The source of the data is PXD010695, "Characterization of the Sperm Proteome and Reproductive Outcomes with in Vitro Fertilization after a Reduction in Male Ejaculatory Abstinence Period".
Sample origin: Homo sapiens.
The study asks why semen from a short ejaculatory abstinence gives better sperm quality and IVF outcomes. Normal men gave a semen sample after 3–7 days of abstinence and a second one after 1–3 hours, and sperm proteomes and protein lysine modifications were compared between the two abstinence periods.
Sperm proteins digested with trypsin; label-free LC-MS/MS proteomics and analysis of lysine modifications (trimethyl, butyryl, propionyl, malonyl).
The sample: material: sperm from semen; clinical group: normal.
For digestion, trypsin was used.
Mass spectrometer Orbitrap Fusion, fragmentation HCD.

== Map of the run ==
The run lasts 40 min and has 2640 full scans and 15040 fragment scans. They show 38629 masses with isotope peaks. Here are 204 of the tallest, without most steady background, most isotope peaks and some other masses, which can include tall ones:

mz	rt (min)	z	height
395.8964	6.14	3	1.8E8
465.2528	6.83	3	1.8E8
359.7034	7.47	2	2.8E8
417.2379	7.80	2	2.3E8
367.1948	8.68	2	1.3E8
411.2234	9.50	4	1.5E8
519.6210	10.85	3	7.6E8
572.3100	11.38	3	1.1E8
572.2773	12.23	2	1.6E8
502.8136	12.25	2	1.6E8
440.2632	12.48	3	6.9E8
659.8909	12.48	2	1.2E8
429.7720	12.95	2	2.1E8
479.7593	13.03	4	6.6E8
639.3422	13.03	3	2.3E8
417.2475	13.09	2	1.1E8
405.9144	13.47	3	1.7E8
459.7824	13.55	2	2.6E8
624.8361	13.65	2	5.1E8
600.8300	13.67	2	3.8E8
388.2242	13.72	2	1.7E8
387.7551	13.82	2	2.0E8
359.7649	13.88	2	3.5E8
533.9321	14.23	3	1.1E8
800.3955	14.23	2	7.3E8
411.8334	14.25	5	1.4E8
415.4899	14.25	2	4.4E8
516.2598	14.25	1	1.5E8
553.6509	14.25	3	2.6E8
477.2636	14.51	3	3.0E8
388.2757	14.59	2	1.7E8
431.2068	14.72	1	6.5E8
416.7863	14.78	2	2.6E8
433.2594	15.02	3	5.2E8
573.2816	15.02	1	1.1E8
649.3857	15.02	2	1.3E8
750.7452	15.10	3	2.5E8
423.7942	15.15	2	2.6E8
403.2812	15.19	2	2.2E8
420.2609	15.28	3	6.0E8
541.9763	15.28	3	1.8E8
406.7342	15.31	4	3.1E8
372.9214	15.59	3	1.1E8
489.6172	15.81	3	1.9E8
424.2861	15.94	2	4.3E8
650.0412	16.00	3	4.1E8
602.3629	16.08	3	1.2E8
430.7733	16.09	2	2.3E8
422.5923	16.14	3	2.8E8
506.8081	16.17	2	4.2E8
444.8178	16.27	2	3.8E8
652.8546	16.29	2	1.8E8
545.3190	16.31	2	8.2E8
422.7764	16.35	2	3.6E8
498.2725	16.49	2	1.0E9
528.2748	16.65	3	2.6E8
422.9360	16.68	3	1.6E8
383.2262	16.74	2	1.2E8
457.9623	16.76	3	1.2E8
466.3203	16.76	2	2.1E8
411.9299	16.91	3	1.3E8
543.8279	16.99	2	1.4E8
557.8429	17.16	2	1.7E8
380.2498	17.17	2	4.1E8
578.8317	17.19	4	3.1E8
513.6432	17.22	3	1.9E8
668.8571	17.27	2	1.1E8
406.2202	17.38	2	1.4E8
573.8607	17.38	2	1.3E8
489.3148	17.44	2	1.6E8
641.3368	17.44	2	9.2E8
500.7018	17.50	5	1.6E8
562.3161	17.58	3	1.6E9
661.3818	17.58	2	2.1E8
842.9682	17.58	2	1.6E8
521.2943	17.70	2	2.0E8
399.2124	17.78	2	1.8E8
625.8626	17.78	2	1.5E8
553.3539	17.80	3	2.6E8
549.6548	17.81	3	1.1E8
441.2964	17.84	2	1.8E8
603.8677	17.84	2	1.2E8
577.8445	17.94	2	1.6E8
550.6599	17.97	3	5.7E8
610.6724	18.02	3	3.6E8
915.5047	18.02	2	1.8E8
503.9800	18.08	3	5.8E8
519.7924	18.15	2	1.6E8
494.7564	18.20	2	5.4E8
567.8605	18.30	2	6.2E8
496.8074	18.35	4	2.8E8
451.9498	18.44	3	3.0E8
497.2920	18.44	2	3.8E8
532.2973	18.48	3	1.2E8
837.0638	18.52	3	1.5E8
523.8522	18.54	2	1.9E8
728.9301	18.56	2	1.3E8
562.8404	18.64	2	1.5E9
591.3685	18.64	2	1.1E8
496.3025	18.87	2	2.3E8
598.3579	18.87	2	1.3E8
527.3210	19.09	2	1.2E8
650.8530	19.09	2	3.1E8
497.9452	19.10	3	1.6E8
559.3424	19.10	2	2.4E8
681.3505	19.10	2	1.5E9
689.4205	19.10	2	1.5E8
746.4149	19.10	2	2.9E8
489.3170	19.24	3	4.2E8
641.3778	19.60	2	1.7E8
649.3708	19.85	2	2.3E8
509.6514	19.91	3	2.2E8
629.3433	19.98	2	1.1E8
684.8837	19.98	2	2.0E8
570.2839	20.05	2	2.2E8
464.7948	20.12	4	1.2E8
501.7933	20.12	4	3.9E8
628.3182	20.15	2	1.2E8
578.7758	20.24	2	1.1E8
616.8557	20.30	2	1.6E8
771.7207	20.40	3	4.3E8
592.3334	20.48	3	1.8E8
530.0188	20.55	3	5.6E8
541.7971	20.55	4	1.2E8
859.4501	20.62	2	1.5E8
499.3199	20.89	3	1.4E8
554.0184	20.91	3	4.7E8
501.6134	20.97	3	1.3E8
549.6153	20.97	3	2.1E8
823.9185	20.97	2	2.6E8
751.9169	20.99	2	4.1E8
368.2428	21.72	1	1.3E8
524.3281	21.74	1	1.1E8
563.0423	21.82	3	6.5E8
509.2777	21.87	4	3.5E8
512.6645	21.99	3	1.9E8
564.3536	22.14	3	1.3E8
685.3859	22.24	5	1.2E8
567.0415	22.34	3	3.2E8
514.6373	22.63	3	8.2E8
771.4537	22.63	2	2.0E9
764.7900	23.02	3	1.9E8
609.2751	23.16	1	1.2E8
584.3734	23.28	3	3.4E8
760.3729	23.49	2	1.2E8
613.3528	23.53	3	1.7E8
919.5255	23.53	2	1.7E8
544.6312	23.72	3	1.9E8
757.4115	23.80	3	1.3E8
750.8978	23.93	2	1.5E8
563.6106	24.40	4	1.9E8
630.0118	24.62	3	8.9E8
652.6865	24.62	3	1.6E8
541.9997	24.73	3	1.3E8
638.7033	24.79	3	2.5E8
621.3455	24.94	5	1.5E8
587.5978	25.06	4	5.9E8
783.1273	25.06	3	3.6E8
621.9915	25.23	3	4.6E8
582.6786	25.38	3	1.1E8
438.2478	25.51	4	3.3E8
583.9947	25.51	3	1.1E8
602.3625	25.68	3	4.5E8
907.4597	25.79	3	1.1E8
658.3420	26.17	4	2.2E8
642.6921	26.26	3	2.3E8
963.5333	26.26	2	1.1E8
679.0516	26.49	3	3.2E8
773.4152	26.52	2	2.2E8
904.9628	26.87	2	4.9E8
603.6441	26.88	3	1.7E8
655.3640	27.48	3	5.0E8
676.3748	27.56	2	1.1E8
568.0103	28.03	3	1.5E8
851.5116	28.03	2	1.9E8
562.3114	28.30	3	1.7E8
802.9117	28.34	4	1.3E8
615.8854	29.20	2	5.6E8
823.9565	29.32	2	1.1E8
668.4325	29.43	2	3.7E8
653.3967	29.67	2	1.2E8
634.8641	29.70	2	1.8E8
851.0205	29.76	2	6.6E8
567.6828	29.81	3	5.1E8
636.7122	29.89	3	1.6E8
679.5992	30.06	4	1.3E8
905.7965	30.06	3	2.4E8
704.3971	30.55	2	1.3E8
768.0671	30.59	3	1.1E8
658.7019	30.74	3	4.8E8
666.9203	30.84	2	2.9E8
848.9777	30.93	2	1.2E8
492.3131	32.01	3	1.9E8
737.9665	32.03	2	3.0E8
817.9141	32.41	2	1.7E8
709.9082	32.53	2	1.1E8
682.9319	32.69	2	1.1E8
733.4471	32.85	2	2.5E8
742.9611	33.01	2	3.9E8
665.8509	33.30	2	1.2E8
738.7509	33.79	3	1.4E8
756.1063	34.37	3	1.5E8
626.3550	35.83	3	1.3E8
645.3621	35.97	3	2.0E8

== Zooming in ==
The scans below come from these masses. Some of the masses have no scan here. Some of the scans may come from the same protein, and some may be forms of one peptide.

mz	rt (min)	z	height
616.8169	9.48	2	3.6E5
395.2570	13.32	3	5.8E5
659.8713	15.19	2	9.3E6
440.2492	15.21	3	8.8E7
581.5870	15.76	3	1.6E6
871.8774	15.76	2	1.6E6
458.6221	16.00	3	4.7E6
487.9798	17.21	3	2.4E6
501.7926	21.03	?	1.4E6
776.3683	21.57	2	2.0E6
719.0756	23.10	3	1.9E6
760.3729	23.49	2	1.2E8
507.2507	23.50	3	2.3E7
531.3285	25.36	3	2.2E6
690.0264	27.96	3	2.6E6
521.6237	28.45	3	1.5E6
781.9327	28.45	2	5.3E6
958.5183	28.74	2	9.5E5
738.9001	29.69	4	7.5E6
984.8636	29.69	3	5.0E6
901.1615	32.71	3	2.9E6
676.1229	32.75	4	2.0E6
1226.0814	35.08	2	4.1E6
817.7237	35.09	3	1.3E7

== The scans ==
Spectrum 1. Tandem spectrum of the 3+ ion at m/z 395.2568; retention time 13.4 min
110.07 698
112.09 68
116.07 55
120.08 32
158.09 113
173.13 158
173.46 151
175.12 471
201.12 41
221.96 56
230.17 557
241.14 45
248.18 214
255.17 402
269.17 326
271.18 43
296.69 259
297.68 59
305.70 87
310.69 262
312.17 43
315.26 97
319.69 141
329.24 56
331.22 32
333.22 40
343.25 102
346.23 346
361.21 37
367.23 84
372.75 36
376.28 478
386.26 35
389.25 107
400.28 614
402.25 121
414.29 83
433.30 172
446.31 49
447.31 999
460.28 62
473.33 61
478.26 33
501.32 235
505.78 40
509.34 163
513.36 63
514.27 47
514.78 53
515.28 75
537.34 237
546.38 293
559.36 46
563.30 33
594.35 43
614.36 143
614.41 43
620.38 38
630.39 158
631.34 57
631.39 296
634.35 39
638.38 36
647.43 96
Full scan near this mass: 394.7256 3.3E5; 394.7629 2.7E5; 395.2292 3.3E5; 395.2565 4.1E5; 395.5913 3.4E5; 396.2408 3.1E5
Assignments: 110.07 (H immonium), 173.13 (TV-CO internal), 201.12 (TV internal), 230.17 (tag ion), 269.17 (b3++), 310.69 (b4-H2O++), 315.26 (a1), 319.69 (b4++), 343.25 (b1), 376.28 (y1), 389.25 (precursor-H2O+++), 400.28 (b2), 447.31 (y2), 509.34 (a3), 537.34 (b3), 546.38 (y3), 620.38 (b4-H2O), 638.38 (b4), 647.43 (y4)
Rank 1: (+229.16)-IGHTVAK(+229.16)
Estimated probability: 99%

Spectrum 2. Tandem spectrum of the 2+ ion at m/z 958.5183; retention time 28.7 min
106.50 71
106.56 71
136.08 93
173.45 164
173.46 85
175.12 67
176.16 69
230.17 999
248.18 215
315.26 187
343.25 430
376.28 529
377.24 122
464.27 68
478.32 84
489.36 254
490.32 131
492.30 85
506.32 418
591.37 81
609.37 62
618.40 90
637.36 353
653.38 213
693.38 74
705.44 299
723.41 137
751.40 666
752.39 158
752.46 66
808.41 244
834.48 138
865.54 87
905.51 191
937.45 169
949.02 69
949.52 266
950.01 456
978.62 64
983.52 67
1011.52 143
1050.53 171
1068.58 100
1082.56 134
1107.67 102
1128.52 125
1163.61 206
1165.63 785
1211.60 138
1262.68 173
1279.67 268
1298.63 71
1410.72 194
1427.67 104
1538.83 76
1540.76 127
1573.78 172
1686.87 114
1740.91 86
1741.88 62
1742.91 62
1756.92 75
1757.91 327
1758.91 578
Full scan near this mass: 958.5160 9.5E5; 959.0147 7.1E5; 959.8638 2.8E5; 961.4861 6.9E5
Assignments: 136.08 (Y immonium), 230.17 (tag ion), 315.26 (a1), 343.25 (b1), 376.28 (y1), 478.32 (a2), 489.36 (y2), 506.32 (b2), 609.37 (a3), 618.40 (y3), 637.36 (b3), 705.44 (y4), 723.41 (a4), 751.40 (b4), 834.48 (y5), 905.51 (y6), 949.52 (precursor-H2O++), 950.01 (precursor-NH3++), 983.52 (a6), 1011.52 (b6), 1068.58 (y7), 1082.56 (b7), 1165.63 (y8), 1211.60 (b8), 1279.67 (y9), 1298.63 (b9), 1410.72 (y10), 1427.67 (b10), 1540.76 (b11), 1573.78 (y11)
Rank 1: (+229.16)-LYMNPYAESELK(+229.16)
Estimated probability: 99%

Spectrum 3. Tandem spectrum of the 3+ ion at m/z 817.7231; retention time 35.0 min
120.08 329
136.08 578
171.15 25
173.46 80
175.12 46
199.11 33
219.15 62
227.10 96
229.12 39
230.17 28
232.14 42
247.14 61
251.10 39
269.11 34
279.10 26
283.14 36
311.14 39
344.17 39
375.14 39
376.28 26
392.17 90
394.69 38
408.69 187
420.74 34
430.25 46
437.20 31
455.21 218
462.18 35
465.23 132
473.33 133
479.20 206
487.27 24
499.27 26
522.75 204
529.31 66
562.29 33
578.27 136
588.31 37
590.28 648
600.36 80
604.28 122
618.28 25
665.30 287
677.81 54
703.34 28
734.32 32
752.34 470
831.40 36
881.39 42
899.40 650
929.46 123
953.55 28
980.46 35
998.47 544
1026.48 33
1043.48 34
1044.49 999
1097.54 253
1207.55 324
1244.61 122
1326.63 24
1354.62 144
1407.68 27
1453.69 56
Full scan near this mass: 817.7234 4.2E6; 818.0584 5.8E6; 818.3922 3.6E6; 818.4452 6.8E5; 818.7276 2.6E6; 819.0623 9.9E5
Assignments: 120.08 (F immonium), 136.08 (Y immonium), 175.12 (y1), 199.11 (PE-CO internal), 219.15 (FV-CO internal), 227.10 (PE internal), 229.12 (LD internal), 230.17 (tag ion), 232.14 (y2), 247.14 (FV internal), 251.10 (DY-CO internal), 279.10 (DY internal), 283.14 (YF-CO internal), 311.14 (YF internal), 375.14 (y3-NH3), 392.17 (y3), 430.25 (b2), 455.21 (PELD internal), 462.18 (y4-NH3), 479.20 (y4), 562.29 (a3), 578.27 (y5), 590.28 (b3), 618.28 (PELDY internal), 665.30 (y6), 734.32 (y7-H2O), 752.34 (y7), 881.39 (y8-H2O), 899.40 (y8), 929.46 (b6), 980.46 (y9-H2O), 998.47 (y9), 1026.48 (b7-H2O), 1044.49 (b7), 1097.54 (y10), 1207.55 (b8), 1244.61 (y11), 1326.63 (a9), 1354.62 (b9), 1407.68 (y12), 1453.69 (b10)
Rank 1: (+229.16)-EAC(+57.02)PELDYFVVFSSVSC(+57.02)GR
Estimated probability: 99%

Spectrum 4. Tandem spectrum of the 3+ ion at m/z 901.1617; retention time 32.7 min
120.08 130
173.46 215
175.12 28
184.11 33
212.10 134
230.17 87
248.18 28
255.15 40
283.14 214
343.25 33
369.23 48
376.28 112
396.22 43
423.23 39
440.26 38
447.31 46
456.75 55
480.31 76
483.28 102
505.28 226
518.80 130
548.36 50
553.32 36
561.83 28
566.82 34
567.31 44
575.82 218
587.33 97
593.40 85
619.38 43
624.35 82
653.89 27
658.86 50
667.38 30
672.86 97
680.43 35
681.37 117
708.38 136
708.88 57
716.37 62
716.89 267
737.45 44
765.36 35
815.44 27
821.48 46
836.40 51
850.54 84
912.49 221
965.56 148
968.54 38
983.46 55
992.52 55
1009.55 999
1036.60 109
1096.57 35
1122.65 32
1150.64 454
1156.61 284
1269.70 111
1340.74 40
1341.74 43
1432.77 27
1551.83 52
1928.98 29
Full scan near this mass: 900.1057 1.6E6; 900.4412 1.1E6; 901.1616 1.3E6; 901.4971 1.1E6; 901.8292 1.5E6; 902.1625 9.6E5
Assignments: 120.08 (F immonium), 175.12 (y1), 184.11 (NP-CO internal), 212.10 (NP internal), 230.17 (tag ion), 255.15 (y2-NH3), 283.14 (ANP internal), 343.25 (b1), 369.23 (b5++), 396.22 (PNAL internal), 423.23 (PPVE internal), 440.26 (y4), 456.75 (y8++), 480.31 (b2), 483.28 (b7++), 505.28 (y9++), 518.80 (b8++), 566.82 (b9-H2O++), 567.31 (b9-NH3++), 575.82 (b9++), 587.33 (y5), 593.40 (b3), 624.35 (b10++), 672.86 (b11-NH3++), 680.43 (b4), 681.37 (b11++), 708.38 (b12-NH3++), 716.37 (y6), 716.89 (b12++), 737.45 (b5), 815.44 (y7), 850.54 (b6), 912.49 (y8), 965.56 (b7), 992.52 (y9-NH3), 1009.55 (y9), 1036.60 (b8), 1122.65 (a9), 1150.64 (b9), 1156.61 (y10), 1269.70 (y11), 1340.74 (y12), 1341.74 (y12 isotope), 1432.77 (b12), 1551.83 (y14)
Rank 1: (+229.16)-LHLSGIDANPNALFPPVEFPAPR
Estimated probability: 99%

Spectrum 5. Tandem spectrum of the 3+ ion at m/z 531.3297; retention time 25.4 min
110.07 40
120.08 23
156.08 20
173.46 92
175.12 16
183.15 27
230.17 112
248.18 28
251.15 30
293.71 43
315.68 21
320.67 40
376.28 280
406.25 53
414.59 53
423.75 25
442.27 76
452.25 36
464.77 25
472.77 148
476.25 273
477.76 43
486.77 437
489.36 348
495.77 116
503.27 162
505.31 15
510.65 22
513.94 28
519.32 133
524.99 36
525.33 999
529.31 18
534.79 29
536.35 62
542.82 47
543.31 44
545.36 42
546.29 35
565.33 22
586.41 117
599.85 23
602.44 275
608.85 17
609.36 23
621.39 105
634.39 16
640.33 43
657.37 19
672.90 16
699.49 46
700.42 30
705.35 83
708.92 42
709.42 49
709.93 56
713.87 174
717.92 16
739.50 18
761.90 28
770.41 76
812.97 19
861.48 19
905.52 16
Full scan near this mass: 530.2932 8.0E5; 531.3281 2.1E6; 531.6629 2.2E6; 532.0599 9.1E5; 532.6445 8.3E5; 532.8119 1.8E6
Assignments: nothing assigned
Rank 1: unknown

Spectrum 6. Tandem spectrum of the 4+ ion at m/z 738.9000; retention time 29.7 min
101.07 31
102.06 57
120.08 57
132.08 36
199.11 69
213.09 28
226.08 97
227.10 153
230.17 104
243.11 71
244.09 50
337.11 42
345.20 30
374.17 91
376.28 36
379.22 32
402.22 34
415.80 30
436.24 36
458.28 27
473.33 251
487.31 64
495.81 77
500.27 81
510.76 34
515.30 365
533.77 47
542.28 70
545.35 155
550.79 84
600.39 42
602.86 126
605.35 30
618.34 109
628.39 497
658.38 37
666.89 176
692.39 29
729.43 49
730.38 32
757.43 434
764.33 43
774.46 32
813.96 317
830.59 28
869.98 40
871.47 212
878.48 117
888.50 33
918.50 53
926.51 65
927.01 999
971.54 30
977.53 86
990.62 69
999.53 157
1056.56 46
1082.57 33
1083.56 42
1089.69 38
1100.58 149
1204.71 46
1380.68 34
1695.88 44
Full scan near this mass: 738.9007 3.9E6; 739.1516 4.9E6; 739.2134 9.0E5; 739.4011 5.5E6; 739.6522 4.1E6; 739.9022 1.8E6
Assignments: 101.07 (Q immonium), 102.06 (E immonium), 120.08 (F immonium), 199.11 (TP internal), 226.08 (EN-H2O internal), 227.10 (PE internal), 230.17 (tag ion), 243.11 (NQ internal), 244.09 (EN internal), 345.20 (b1), 374.17 (PEF internal), 376.28 (y1), 402.22 (b2), 415.80 (y3++), 473.33 (y2), 487.31 (a3), 495.81 (y4++), 515.30 (b3), 545.35 (y5++), 600.39 (a4), 602.86 (y6++), 618.34 (y11+++), 628.39 (b4), 658.38 (y7-NH3++), 666.89 (y7++), 729.43 (a5), 757.43 (b5), 764.33 (PEFFQD internal), 813.96 (y9++), 830.59 (y3), 871.47 (b6), 878.48 (y10++), 918.50 (y11-NH3++), 927.01 (y11++), 971.54 (a7), 977.53 (y12++), 990.62 (y4), 999.53 (b7), 1082.57 (b8-H2O), 1083.56 (b8-NH3), 1089.69 (y5), 1100.58 (b8), 1204.71 (y6)
Rank 1: (+229.16)-DGLLENQTPEFFQDVC(+57.02)K(+229.16)PK(+229.16)
Estimated probability: 99%

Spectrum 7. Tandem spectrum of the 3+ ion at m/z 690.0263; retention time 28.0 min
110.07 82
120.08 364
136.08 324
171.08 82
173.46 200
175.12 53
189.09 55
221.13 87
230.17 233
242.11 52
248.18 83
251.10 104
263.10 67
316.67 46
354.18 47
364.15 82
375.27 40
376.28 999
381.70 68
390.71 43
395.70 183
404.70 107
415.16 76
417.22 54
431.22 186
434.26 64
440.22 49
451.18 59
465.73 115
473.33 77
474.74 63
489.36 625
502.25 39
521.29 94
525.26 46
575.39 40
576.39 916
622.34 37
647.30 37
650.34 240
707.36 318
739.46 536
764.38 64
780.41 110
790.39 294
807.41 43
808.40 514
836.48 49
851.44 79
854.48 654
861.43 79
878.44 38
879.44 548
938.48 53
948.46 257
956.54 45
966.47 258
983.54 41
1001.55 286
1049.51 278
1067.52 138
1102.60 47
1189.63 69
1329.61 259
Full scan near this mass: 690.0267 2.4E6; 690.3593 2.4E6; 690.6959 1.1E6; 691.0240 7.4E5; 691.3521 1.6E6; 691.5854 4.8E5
Assignments: 120.08 (F immonium), 136.08 (Y immonium), 171.08 (ST-H2O internal), 189.09 (ST internal), 230.17 (tag ion), 251.10 (YS internal), 263.10 (FD internal), 364.15 (FSE internal), 376.28 (y1), 434.26 (b2), 451.18 (STFD internal), 489.36 (y2), 521.29 (b3), 576.39 (y3), 622.34 (a4), 650.34 (b4), 707.36 (b5), 739.46 (y4), 780.41 (a6), 790.39 (b6-H2O), 808.40 (b6), 854.48 (y5), 861.43 (b7-H2O), 879.44 (b7), 938.48 (a8), 948.46 (b8-H2O), 966.47 (b8), 983.54 (y6-H2O), 1001.55 (y6), 1049.51 (b9-H2O), 1067.52 (b9), 1102.60 (y7), 1189.63 (y8), 1329.61 (b11)
Rank 1: (+229.16)-GFSEGTASTFDYSLK(+229.16)
Estimated probability: 99%

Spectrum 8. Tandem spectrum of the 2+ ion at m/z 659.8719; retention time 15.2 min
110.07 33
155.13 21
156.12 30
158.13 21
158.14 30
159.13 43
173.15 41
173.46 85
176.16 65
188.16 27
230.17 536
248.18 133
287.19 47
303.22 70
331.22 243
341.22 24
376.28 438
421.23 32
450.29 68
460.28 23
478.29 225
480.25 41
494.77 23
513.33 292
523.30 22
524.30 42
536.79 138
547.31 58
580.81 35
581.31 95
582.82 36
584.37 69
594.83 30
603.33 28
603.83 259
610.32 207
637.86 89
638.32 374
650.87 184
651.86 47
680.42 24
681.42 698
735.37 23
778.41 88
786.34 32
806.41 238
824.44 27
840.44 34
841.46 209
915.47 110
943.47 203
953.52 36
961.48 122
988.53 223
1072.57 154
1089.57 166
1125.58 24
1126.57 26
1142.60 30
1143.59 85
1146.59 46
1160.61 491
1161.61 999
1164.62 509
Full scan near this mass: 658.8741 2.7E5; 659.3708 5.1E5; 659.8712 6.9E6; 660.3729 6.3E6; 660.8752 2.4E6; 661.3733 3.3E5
Assignments: 110.07 (H immonium), 230.17 (tag ion), 303.22 (a1), 331.22 (b1), 341.22 (y4++), 376.28 (y1), 421.23 (y5++), 450.29 (a2), 460.28 (b2-H2O), 478.29 (b2), 494.77 (y6++), 513.33 (y2), 584.37 (y3), 610.32 (a3), 638.32 (b3), 650.87 (precursor-H2O++), 681.42 (y4), 735.37 (b4), 778.41 (a5), 806.41 (b5), 841.46 (y5), 915.47 (a6), 943.47 (b6), 988.53 (y6)
Rank 1: (+229.16)-TFC(+57.02)PAHK(+229.16)
Estimated probability: 99%

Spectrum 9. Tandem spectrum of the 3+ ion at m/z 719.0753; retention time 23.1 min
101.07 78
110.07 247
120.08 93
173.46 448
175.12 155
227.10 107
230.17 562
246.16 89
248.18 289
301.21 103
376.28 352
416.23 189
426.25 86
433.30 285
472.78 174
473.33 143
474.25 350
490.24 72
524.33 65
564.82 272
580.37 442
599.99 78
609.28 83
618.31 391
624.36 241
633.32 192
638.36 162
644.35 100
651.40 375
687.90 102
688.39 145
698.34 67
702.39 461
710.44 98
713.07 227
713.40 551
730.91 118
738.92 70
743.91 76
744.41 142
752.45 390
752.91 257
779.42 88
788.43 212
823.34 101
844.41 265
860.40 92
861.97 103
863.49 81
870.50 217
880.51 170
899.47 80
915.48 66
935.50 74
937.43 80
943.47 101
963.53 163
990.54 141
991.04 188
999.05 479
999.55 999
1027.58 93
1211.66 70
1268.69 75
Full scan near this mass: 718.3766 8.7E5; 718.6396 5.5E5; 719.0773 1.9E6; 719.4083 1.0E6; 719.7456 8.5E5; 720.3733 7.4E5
Assignments: 101.07 (Q immonium), 120.08 (F immonium), 230.17 (tag ion), 301.21 (b1), 376.28 (y1), 416.23 (b2), 433.30 (y2), 472.78 (b5++), 564.82 (b7++), 580.37 (y3), 638.36 (b8++), 651.40 (y4), 702.39 (b9++), 713.07 (precursor-H2O+++), 713.40 (precursor-NH3+++), 743.91 (b10-H2O++), 744.41 (b10-NH3++), 752.45 (y5), 752.91 (b10++), 779.42 (b11-H2O++), 788.43 (b11++), 861.97 (b12++), 863.49 (y6-NH3), 870.50 (y12++), 880.51 (y6), 1027.58 (y7), 1211.66 (y9), 1268.69 (y10)
Rank 1: (+229.16)-ADK(+229.16)NGPSFQTAFGK(+229.16)
Estimated probability: 99%

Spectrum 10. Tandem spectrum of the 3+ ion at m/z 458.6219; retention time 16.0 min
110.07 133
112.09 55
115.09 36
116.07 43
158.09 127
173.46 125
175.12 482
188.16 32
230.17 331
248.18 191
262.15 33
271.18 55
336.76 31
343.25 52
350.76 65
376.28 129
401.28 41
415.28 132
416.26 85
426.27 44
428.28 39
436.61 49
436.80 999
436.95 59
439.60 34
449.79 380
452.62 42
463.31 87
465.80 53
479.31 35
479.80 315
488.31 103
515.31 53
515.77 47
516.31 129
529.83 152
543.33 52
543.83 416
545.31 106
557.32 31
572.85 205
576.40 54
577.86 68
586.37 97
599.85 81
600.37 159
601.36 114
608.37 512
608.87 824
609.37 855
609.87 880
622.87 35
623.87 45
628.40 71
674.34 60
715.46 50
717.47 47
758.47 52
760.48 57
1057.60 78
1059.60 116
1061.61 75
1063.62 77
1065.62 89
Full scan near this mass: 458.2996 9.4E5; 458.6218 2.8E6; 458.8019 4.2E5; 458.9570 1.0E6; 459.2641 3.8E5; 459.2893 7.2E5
Assignments: 112.09 (R-NH3 immonium), 158.09 (y1-NH3), 175.12 (y1), 230.17 (tag ion), 271.18 (y2-NH3), 343.25 (b1), 350.76 (b2++), 415.28 (b3++), 416.26 (y3), 452.62 (precursor-H2O+++), 479.80 (b4++), 516.31 (y6++), 543.83 (b5++), 545.31 (y4), 600.37 (b6++), 674.34 (y5)
Rank 1: (+229.16)-LK(+229.16)EEQLR
Estimated probability: 98%

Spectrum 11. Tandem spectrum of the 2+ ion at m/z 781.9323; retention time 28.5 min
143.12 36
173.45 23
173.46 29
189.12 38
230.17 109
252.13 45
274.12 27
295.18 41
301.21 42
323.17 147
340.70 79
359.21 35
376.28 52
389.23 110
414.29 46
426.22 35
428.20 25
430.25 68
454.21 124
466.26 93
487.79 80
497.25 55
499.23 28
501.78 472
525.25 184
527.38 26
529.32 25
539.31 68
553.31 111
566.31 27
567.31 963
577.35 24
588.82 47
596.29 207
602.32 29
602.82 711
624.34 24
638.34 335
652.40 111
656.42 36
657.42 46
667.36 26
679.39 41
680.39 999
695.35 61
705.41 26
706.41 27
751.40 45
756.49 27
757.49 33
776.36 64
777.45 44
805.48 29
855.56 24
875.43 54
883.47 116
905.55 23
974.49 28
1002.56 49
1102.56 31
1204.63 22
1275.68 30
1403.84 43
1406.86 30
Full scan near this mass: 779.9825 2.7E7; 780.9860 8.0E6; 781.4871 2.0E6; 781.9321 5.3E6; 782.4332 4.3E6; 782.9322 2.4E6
Assignments: 189.12 (y2), 230.17 (tag ion), 252.13 (PPG internal), 274.12 (AMA internal), 323.17 (PPGA internal), 359.21 (b1), 428.20 (PGAMA internal), 430.25 (b2), 454.21 (PPGAM internal), 466.26 (b7++), 499.23 (PGAMAA internal), 501.78 (b8++), 525.25 (PPGAMA internal), 539.31 (a3), 567.31 (b3), 602.82 (b10++), 638.34 (b11++), 652.40 (a4), 680.39 (b4), 777.45 (b5), 883.47 (y10), 1002.56 (b8), 1204.63 (b10), 1275.68 (b11)
Rank 1: (+229.16)-EAHLPPGAMAAVGL
Estimated probability: 99%

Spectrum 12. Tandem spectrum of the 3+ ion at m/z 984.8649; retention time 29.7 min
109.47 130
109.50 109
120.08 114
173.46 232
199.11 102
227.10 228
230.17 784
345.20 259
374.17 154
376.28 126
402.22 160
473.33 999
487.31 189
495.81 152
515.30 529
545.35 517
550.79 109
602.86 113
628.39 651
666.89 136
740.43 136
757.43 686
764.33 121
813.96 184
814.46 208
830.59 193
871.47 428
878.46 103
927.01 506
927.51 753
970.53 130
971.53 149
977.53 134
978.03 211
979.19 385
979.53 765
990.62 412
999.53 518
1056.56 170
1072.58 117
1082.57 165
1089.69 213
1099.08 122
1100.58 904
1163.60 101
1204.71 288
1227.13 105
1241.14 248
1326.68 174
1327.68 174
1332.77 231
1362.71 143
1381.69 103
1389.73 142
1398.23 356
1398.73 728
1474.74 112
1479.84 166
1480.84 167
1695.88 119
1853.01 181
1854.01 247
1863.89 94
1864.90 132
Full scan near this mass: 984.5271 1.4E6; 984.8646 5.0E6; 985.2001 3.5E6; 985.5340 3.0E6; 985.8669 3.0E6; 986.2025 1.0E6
The same neutral mass as scan 6, at another charge and at about the same time. Recurring here: scan 6's y5, y5++, y6, y6++, y7++, y9++, y11++ and y12++.
Assignments: 120.08 (F immonium), 199.11 (TP internal), 227.10 (PE internal), 230.17 (tag ion), 345.20 (b1), 374.17 (PEF internal), 376.28 (y1), 402.22 (b2), 473.33 (y2), 487.31 (a3), 495.81 (y4++), 515.30 (b3), 545.35 (y5++), 602.86 (y6++), 628.39 (b4), 666.89 (y7++), 740.43 (y8++), 757.43 (b5), 764.33 (PEFFQD internal), 813.96 (y9++), 814.46 (y9++ isotope), 830.59 (y3), 871.47 (b6), 927.01 (y11++), 927.51 (y11++ isotope), 971.53 (a7), 977.53 (y12++), 978.03 (y12++ isotope), 979.19 (precursor-NH3+++), 979.53 (precursor-NH3+++ isotope), 990.62 (y4), 999.53 (b7), 1072.58 (a8), 1082.57 (b8-H2O), 1089.69 (y5), 1100.58 (b8), 1204.71 (y6), 1326.68 (b10), 1327.68 (b10 isotope), 1332.77 (y7), 1479.84 (y8), 1480.84 (y8 isotope), 1853.01 (y11), 1854.01 (y11 isotope), 1863.89 (b14), 1864.90 (b14 isotope)
Rank 1: (+229.16)-DGLLENQTPEFFQDVC(+57.02)K(+229.16)PK(+229.16)
Estimated probability: 99%

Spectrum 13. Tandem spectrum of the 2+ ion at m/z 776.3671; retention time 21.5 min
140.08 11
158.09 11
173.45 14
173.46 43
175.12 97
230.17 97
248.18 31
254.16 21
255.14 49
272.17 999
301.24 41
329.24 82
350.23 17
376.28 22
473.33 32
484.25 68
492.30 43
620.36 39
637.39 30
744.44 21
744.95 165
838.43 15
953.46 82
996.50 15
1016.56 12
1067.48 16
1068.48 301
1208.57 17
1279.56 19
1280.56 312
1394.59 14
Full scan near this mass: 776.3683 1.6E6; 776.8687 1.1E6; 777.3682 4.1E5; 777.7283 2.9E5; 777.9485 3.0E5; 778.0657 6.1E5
Assignments: 158.09 (y1-NH3), 175.12 (y1), 230.17 (tag ion), 254.16 (y2-H2O), 255.14 (y2-NH3), 272.17 (y2), 301.24 (a1), 329.24 (b1), 484.25 (y4), 492.30 (b2), 620.36 (b3), 838.43 (b4), 953.46 (b5), 1068.48 (b6), 1280.56 (b8)
Rank 1: (+229.16)-VYQW(+31.99)DDPDPR
Estimated probability: 90%

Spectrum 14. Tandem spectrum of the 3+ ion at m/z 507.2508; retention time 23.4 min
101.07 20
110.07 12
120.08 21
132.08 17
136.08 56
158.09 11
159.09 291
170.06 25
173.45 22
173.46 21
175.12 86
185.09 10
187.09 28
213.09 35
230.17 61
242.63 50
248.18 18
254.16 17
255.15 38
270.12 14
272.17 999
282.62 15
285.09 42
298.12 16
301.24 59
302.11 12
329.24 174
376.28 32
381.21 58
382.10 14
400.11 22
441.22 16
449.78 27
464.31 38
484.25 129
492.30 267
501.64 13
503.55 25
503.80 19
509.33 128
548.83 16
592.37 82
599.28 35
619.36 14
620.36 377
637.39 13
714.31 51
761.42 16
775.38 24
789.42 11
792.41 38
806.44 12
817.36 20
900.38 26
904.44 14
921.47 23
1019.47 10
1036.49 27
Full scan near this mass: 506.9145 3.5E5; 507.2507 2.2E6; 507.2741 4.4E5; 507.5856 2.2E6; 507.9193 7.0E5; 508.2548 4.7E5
Compared with scan 13, the neutral mass is about 31.99 Da lighter. The peaks in common include scan 13's b1, b2, b3, y1, y2 and y4. Moved by the same mass: that scan's b4 to 806.44, b5 to 921.47, b6 to 1036.49.
Assignments: 101.07 (Q immonium), 136.08 (Y immonium), 158.09 (y1-NH3), 159.09 (W immonium), 175.12 (y1), 185.09 (DP-CO internal), 213.09 (DP internal), 230.17 (tag ion), 242.63 (y4++), 254.16 (y2-H2O), 255.15 (y2-NH3), 272.17 (y2), 301.24 (a1), 302.11 (WD internal), 329.24 (b1), 464.31 (a2), 484.25 (y4), 492.30 (b2), 592.37 (a3), 599.28 (y5), 620.36 (b3), 714.31 (y6), 789.42 (b4-NH3), 806.44 (b4), 900.38 (y7), 904.44 (b5-NH3), 921.47 (b5), 1019.47 (b6-NH3), 1036.49 (b6)
Rank 1: (+229.16)-VYQWDDPDPR
Estimated probability: 99%

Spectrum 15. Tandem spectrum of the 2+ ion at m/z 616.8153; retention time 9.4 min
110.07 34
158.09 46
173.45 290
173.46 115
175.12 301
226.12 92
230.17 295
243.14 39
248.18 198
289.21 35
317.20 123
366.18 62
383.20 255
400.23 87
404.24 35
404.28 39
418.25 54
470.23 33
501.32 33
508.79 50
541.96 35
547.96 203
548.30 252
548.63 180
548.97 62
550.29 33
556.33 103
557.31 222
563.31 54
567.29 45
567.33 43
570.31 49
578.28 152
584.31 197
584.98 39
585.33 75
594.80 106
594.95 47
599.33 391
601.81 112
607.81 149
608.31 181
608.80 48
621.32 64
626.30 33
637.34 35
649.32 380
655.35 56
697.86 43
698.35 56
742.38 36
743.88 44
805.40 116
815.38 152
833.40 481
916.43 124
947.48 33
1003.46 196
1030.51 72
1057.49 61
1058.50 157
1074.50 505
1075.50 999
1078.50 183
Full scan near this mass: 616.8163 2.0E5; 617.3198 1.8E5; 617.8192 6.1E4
Assignments: 158.09 (y1-NH3), 175.12 (y1), 230.17 (tag ion), 289.21 (a1), 317.20 (b1), 383.20 (y3-NH3), 400.23 (y3), 418.25 (b2), 470.23 (y4-NH3), 550.29 (a3), 567.29 (y5-NH3), 578.28 (b3), 584.31 (y5), 607.81 (precursor-H2O++), 608.31 (precursor-NH3++), 621.32 (a4), 637.34 (y6-H2O), 649.32 (b4), 655.35 (y6), 805.40 (a6), 815.38 (y7), 833.40 (b6), 916.43 (y8), 1030.51 (a8), 1058.50 (b8)
Rank 1: (+229.16)-STC(+57.02)APSPQR
Estimated probability: 99%

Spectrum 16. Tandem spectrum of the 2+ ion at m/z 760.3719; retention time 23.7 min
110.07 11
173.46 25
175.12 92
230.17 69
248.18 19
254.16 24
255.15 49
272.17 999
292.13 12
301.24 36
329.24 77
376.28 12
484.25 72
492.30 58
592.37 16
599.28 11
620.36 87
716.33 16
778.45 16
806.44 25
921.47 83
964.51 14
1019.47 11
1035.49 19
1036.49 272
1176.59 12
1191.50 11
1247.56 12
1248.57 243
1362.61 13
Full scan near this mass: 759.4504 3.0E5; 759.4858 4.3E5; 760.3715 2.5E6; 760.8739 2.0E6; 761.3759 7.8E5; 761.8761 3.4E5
Same neutral mass as scan 14, in a different charge state and at about the same time. The peaks in common include scan 14's b3, b4, b5, b6, y1, y2, y4 and y5.
Assignments: 175.12 (y1), 230.17 (tag ion), 254.16 (y2-H2O), 255.15 (y2-NH3), 272.17 (y2), 292.13 (YQ internal), 301.24 (a1), 329.24 (b1), 484.25 (y4), 492.30 (b2), 592.37 (a3), 599.28 (y5), 620.36 (b3), 778.45 (a4), 806.44 (b4), 921.47 (b5), 1019.47 (b6-NH3), 1036.49 (b6), 1191.50 (y9), 1248.57 (b8)
Rank 1: (+229.16)-VYQWDDPDPR
Estimated probability: 99%

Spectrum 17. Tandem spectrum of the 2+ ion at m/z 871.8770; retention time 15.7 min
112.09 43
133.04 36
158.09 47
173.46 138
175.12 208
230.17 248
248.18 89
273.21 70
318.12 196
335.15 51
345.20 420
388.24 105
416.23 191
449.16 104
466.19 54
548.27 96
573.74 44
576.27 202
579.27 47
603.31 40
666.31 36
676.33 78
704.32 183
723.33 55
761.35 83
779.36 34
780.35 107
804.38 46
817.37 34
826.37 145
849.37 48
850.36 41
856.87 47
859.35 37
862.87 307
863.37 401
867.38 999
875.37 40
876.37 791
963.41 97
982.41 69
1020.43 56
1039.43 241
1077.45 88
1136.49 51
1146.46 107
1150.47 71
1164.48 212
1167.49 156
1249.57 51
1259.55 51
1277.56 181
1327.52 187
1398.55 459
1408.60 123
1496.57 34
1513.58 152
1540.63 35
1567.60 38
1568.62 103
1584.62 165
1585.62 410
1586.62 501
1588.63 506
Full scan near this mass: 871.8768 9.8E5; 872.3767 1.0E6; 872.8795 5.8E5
Assignments: 112.09 (R-NH3 immonium), 133.04 (C(cam) immonium), 158.09 (y1-NH3), 175.12 (y1), 230.17 (tag ion), 318.12 (y2-NH3), 335.15 (y2), 345.20 (b1), 388.24 (a2), 416.23 (b2), 449.16 (y3-NH3), 466.19 (y3), 548.27 (a3), 576.27 (b3), 579.27 (y4), 666.31 (y5), 676.33 (a4), 704.32 (b4), 723.33 (y6), 761.35 (b5), 780.35 (y7), 849.37 (y8-H2O), 850.36 (y8-NH3), 859.35 (b6-NH3), 862.87 (precursor-H2O++), 863.37 (precursor-NH3++), 867.38 (y8), 876.37 (b6), 963.41 (b7), 982.41 (y9), 1020.43 (b8), 1039.43 (y10), 1077.45 (b9), 1136.49 (a10), 1146.46 (b10-H2O), 1150.47 (y11-NH3), 1164.48 (b10), 1167.49 (y11), 1249.57 (a11), 1259.55 (b11-H2O), 1277.56 (b11), 1327.52 (y12), 1398.55 (y13), 1408.60 (b12)
Rank 1: (+229.16)-DAC(+57.02)QGDSGGSLMC(+57.02)R
Estimated probability: 99%

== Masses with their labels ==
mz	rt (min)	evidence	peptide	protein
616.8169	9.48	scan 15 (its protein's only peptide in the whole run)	(+229.16)-STC(+57.02)APSPQR	TACC2 (rests on one peptide)
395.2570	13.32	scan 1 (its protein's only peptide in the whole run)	(+229.16)-IGHTVAK(+229.16)	CFAP54 (rests on one peptide)
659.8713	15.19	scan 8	(+229.16)-TFC(+57.02)PAHK(+229.16)	FASN
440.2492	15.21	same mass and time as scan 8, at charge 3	(+229.16)-TFC(+57.02)PAHK(+229.16)	FASN
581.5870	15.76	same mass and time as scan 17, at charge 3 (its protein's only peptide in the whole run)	(+229.16)-DAC(+57.02)QGDSGGSLMC(+57.02)R	OVCH2 (rests on one peptide)
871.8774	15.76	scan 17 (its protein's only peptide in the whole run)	(+229.16)-DAC(+57.02)QGDSGGSLMC(+57.02)R	OVCH2 (rests on one peptide)
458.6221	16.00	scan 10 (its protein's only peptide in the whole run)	(+229.16)-LK(+229.16)EEQLR	FAM83F (rests on one peptide)
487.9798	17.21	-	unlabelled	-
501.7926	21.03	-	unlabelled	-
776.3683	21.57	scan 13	(+229.16)-VYQW(+31.99)DDPDPR	FASN
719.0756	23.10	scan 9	(+229.16)-ADK(+229.16)NGPSFQTAFGK(+229.16)	VPS13C
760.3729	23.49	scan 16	(+229.16)-VYQWDDPDPR	FASN
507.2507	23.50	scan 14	(+229.16)-VYQWDDPDPR	FASN
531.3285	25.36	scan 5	unlabelled	-
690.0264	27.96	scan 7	(+229.16)-GFSEGTASTFDYSLK(+229.16)	VPS13C
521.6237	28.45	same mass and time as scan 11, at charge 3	(+229.16)-EAHLPPGAMAAVGL	FASN
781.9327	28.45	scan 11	(+229.16)-EAHLPPGAMAAVGL	FASN
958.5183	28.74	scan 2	(+229.16)-LYMNPYAESELK(+229.16)	VPS13C
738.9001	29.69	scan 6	(+229.16)-DGLLENQTPEFFQDVC(+57.02)K(+229.16)PK(+229.16)	FASN
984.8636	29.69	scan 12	(+229.16)-DGLLENQTPEFFQDVC(+57.02)K(+229.16)PK(+229.16)	FASN
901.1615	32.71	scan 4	(+229.16)-LHLSGIDANPNALFPPVEFPAPR	FASN
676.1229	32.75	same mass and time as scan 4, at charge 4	(+229.16)-LHLSGIDANPNALFPPVEFPAPR	FASN
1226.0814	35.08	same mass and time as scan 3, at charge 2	(+229.16)-EAC(+57.02)PELDYFVVFSSVSC(+57.02)GR	FASN
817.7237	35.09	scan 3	(+229.16)-EAC(+57.02)PELDYFVVFSSVSC(+57.02)GR	FASN

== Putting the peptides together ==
- Scans 2, 7 and 9: 3 peptides of Intermembrane lipid transfer protein VPS13C (VPS13C, Q709C8). These scans cover residues 305-316, 998-1011 and 2405-2419 of its 3753 residues.
- Scans 3, 4, 6, 8, 11, 12, 13, 14 and 16: 6 peptides of Fatty acid synthase (FASN, P49327). These scans cover residues 612-625, 803-825, 958-967, 1879-1885, 1977-1995 and 2008-2026 of its 2511 residues.